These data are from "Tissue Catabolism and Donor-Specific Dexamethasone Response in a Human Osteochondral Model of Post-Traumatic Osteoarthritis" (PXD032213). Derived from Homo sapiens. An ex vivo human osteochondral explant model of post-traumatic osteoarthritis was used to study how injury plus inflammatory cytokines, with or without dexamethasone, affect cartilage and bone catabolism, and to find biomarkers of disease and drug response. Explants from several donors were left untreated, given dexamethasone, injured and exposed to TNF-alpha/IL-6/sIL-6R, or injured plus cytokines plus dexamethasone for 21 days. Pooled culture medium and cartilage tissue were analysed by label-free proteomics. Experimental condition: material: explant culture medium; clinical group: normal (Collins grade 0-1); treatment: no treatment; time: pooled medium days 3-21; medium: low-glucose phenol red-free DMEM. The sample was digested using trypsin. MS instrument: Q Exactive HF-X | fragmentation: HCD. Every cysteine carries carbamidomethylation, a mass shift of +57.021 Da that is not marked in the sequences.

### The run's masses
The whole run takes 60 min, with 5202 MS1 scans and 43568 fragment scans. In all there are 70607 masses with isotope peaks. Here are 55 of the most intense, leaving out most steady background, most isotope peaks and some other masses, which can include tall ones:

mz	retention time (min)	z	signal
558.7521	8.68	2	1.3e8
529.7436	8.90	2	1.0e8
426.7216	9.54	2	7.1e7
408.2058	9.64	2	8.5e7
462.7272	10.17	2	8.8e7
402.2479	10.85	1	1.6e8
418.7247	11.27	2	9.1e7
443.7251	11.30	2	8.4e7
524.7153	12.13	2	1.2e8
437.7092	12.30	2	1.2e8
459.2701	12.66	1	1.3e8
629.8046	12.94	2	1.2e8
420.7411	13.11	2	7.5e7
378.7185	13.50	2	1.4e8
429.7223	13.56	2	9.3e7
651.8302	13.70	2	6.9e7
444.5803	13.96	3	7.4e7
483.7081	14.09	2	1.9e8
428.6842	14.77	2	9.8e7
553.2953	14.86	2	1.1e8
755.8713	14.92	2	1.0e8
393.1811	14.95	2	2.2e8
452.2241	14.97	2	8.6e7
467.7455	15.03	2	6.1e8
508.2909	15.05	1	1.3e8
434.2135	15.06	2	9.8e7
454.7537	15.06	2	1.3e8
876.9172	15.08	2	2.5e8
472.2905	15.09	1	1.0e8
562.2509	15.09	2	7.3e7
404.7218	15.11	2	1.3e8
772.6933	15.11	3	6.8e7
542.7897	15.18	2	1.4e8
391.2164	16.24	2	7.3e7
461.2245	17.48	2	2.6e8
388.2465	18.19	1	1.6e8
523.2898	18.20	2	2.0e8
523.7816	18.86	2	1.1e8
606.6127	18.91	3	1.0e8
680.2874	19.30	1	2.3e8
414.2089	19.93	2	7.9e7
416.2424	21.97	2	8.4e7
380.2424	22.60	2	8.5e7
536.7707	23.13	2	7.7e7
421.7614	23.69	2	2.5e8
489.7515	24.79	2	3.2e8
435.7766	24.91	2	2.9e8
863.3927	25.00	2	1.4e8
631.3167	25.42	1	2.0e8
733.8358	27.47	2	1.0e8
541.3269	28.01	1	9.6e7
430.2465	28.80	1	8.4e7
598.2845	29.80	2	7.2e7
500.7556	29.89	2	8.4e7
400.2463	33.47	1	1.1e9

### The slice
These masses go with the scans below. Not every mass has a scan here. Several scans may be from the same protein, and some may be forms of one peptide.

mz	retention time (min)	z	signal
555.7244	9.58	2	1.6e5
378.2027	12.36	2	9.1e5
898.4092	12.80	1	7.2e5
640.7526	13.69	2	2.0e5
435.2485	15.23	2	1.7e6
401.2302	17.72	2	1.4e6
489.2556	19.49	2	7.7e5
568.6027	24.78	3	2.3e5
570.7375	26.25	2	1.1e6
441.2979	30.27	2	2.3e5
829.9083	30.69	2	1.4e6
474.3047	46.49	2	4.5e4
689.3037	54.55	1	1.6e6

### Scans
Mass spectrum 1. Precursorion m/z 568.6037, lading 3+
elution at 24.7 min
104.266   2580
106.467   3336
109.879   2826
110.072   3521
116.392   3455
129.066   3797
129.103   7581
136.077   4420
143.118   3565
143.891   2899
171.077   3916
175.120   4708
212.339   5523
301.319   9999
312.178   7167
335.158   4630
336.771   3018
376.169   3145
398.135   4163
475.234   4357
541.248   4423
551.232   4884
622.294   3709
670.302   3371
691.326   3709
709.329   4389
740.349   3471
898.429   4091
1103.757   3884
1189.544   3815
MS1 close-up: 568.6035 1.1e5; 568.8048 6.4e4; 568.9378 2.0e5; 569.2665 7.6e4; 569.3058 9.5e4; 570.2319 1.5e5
Match: HQQVESPTGAGAGGDHR (prob. 99%)
Ions assigned: 110.07 -> immonium H, 175.12 -> y1, 312.18 -> y2, 335.16 -> y7²⁺, 376.17 -> b3-H2O, 475.23 -> b4-H2O, 541.25 -> y5, 622.29 -> b5, 691.33 -> b6-H2O, 709.33 -> b6, 740.35 -> y8, 898.43 -> y10

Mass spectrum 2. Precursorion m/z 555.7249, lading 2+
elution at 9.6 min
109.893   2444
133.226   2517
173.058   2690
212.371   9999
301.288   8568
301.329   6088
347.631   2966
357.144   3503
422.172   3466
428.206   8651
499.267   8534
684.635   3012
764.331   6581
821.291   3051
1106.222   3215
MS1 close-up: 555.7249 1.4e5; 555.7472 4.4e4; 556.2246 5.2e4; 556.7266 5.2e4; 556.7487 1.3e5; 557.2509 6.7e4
Match: GDSSGEGVCDK (prob. 90%)
Ions assigned: 173.06 -> b2, 422.17 -> y3, 764.33 -> y7

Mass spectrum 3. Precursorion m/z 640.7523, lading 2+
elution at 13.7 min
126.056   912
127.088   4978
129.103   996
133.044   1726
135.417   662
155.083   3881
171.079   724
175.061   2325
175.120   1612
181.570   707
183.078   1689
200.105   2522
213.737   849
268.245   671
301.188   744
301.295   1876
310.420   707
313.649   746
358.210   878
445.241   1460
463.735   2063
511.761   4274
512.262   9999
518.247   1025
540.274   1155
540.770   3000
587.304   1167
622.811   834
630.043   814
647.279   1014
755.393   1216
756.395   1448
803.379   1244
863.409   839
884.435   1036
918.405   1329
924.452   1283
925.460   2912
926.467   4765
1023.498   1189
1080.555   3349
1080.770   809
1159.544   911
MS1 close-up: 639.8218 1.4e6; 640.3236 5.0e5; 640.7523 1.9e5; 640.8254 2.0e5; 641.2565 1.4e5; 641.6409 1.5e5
Match: DSCDGVECGPGK (prob. 90%)
Ions assigned: 129.10 -> y1-H2O, 133.04 -> immonium C(cam), 301.19 -> y3, 358.21 -> y4, 518.25 -> y5, 647.28 -> y6, 803.38 -> y8, 918.41 -> y9

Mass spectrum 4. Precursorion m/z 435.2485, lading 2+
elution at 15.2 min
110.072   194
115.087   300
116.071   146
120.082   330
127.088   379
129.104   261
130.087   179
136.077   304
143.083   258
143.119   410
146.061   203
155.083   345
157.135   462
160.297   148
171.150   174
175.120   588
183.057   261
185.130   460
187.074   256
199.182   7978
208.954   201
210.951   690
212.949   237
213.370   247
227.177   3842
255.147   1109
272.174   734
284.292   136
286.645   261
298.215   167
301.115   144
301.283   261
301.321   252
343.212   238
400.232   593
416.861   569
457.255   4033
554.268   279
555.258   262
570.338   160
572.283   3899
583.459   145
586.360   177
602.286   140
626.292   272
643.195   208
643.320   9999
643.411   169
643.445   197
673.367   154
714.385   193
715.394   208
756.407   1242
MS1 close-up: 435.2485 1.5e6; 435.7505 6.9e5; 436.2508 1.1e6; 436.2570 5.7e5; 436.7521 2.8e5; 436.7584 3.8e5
Match: ILAN[+0.9840]GGAPR (prob. 99%)
Ions assigned: 157.14 -> internal-LA-CO, 175.12 -> y1, 185.13 -> internal-LA, 187.07 -> internal-AN[+0.9840], 199.18 -> a2, 227.18 -> b2, 255.15 -> y2-NH3, 272.17 -> y2, 286.65 -> y6²⁺, 298.22 -> b3, 301.12 -> internal-AN[+0.9840]GG, 343.21 -> y3, 400.23 -> y4, 457.26 -> y5, 555.26 -> y6-NH3, 572.28 -> y6, 626.29 -> y7-NH3, 643.32 -> y7, 756.41 -> y8

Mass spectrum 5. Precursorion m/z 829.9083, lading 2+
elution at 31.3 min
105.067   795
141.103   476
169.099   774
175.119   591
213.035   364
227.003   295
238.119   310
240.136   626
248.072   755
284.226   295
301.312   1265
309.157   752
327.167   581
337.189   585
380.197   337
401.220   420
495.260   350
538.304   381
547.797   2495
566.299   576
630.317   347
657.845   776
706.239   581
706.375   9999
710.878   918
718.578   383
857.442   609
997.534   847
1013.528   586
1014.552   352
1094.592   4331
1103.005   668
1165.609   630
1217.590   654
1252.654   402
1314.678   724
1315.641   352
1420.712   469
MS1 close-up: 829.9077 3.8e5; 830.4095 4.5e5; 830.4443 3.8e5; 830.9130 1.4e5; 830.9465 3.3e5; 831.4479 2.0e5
Match: SCPPGFGVVQAGTPER (prob. 99%)
Ions assigned: 175.12 -> y1, 248.07 -> b2, 327.17 -> internal-AGTP, 401.22 -> y3, 630.32 -> y6, 657.85 -> y13²⁺, 706.38 -> y14²⁺, 857.44 -> y8, 1013.53 -> y10, 1217.59 -> y12, 1314.68 -> y13

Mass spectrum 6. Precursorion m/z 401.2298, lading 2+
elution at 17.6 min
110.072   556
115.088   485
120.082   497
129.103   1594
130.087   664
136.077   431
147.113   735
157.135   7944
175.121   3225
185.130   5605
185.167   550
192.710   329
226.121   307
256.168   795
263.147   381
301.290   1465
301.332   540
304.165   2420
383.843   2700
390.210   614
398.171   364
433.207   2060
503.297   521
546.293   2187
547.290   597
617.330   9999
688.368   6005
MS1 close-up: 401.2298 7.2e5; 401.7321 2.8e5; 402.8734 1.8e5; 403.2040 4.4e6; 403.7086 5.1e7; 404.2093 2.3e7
Match: LAALEER (prob. 99%)
Ions assigned: 157.14 -> a2, 175.12 -> y1, 185.13 -> b2, 256.17 -> b3, 304.17 -> y2, 433.21 -> y3, 546.29 -> y4, 547.29 -> y4+i, 617.33 -> y5, 688.37 -> y6

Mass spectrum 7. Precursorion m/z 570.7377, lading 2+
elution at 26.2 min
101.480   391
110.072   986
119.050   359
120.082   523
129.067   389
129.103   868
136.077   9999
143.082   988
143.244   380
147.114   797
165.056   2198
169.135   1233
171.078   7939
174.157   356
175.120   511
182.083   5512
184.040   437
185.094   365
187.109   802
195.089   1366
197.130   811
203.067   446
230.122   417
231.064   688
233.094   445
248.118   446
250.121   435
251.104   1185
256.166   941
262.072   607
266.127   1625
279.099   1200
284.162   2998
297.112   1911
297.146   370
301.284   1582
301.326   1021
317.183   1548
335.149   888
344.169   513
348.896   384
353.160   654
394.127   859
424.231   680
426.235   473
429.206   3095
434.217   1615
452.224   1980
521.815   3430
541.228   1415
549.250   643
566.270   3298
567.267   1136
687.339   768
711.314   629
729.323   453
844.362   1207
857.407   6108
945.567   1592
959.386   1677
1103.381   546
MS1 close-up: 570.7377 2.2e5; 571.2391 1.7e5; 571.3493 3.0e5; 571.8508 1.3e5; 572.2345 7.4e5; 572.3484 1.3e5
Match: HGASVNYDDY (prob. 99%)
Ions assigned: 110.07 -> immonium H, 129.07 -> internal-GA, 136.08 -> immonium Y, 182.08 -> y1, 187.11 -> internal-SV, 195.09 -> b2, 203.07 -> internal-DD-CO, 231.06 -> internal-DD, 248.12 -> b3-H2O, 266.13 -> b3, 279.10 -> y2-H2O, 297.11 -> y2, 335.15 -> b4-H2O, 353.16 -> b4, 394.13 -> y3-H2O, 424.23 -> a5, 434.22 -> b5-H2O, 452.22 -> b5, 549.25 -> b6-NH3, 566.27 -> b6, 567.27 -> b6+i, 711.31 -> b7-H2O, 729.32 -> b7, 844.36 -> b8, 959.39 -> b9

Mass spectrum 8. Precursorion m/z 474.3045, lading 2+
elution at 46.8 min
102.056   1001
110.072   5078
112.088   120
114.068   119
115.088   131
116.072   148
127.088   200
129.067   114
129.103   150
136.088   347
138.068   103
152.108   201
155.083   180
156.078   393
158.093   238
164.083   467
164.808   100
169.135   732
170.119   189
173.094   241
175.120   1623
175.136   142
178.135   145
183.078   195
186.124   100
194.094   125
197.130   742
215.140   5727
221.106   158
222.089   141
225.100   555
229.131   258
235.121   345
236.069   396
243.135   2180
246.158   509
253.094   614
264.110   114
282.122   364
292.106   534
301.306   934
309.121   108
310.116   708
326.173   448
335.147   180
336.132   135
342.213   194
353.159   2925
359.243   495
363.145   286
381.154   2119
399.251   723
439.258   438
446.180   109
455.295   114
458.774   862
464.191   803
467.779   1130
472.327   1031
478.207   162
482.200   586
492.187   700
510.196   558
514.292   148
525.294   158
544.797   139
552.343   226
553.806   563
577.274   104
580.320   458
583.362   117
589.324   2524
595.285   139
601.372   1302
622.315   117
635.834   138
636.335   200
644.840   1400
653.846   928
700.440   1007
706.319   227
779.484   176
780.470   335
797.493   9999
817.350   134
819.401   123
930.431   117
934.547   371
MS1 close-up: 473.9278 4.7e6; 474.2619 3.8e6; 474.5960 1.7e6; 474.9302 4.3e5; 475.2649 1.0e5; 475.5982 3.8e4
Match: unidentified
Part of the spectrum fits: LEAGDHPVELLAR [z=3] - 175.12 -> y1, 243.14 -> b2, 246.16 -> y2, 359.24 -> y3, 472.33 -> y4, 601.37 -> y5, 700.44 -> y6, 797.49 -> y7, 819.40 -> b8, 934.55 -> y8

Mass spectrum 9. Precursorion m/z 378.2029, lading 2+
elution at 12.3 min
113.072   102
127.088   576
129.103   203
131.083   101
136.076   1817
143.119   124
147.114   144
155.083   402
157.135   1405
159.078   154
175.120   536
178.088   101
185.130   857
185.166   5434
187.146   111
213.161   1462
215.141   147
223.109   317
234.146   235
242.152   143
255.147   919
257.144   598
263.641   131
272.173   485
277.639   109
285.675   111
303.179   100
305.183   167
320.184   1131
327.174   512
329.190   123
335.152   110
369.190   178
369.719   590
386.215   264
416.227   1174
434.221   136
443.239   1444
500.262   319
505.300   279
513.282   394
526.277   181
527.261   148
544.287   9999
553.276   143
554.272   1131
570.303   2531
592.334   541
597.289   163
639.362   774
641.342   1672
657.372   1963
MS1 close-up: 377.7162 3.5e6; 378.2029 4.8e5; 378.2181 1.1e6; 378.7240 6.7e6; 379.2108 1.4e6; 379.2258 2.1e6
Match: YSSLASK (prob. 90%)
Ions assigned: 129.10 -> y1-H2O, 136.08 -> immonium Y, 147.11 -> y1, 223.11 -> a2, 234.15 -> y2, 305.18 -> y3, 505.30 -> y5, 592.33 -> y6

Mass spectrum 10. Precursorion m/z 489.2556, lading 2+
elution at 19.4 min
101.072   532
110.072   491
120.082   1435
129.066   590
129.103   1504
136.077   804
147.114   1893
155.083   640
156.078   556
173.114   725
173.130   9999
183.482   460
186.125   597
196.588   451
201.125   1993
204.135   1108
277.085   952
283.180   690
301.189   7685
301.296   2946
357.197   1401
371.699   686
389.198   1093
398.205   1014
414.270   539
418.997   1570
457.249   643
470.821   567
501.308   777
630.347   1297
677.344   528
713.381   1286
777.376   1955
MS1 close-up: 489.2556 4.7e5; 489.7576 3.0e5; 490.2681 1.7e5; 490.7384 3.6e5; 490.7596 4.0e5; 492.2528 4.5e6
Match: SLM[+15.9949]ESLPGK (prob. 99%)
Ions assigned: 129.10 -> y1-H2O, 147.11 -> y1, 155.08 -> internal-PG, 173.13 -> a2, 186.13 -> y2-H2O, 201.13 -> b2, 204.14 -> y2, 277.09 -> internal-M[+15.9949]E, 283.18 -> y3-H2O, 301.19 -> y3, 357.20 -> y7-CH4SO²⁺, 389.20 -> y7²⁺, 414.27 -> y4, 457.25 -> parent-CH4SO²⁺, 501.31 -> y5, 630.35 -> y6, 713.38 -> y7-CH4SO, 777.38 -> y7

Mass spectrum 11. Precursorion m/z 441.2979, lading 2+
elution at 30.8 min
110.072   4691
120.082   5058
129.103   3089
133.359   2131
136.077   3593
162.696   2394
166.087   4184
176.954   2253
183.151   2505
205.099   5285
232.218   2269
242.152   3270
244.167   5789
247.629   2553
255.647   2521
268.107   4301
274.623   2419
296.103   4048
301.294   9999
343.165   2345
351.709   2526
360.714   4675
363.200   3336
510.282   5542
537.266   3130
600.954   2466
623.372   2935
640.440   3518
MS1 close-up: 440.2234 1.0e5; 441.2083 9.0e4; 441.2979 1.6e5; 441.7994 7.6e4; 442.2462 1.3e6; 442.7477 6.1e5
Match: QLPILAVK (prob. 60%) / none of these (prob. 40%)
Ions assigned: 129.10 -> y1-H2O, 242.15 -> b2, 640.44 -> y6

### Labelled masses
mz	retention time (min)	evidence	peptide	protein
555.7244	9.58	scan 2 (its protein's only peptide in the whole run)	GDSSGEGVCDK	MELTF (rests on one peptide)
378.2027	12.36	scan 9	YSSLASK	FNDC1
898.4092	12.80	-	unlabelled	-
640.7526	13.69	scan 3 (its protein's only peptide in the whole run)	DSCDGVECGPGK	FSTL3 (rests on one peptide)
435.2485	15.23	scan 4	ILAN[+0.9840]GGAPR	FNDC1
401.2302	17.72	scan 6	LAALEER	OLFML3
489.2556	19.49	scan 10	SLM[+15.9949]ESLPGK	TNFRSF11B
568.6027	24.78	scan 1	HQQVESPTGAGAGGDHR	FNDC1
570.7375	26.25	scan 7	HGASVNYDDY	ECRG4
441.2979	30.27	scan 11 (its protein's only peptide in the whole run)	QLPILAVK (uncertain)	TDRD6, if the peptide is right (rests on one peptide)
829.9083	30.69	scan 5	SCPPGFGVVQAGTPER	TNFRSF11B
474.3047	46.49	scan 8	unlabelled	-
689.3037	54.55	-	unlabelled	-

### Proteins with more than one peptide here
- Scans 1, 4 and 9: 3 peptides of Fibronectin type III domain-containing protein 1 (FNDC1, Q4ZHG4). These scans cover residues 513-521, 942-948 and 1110-1126 of its 1894 residues.
- Scans 5 and 10: 2 peptides of Tumor necrosis factor receptor superfamily member 11B (TNFRSF11B, O00300). These scans cover residues 123-138 and 297-305 of its 401 residues.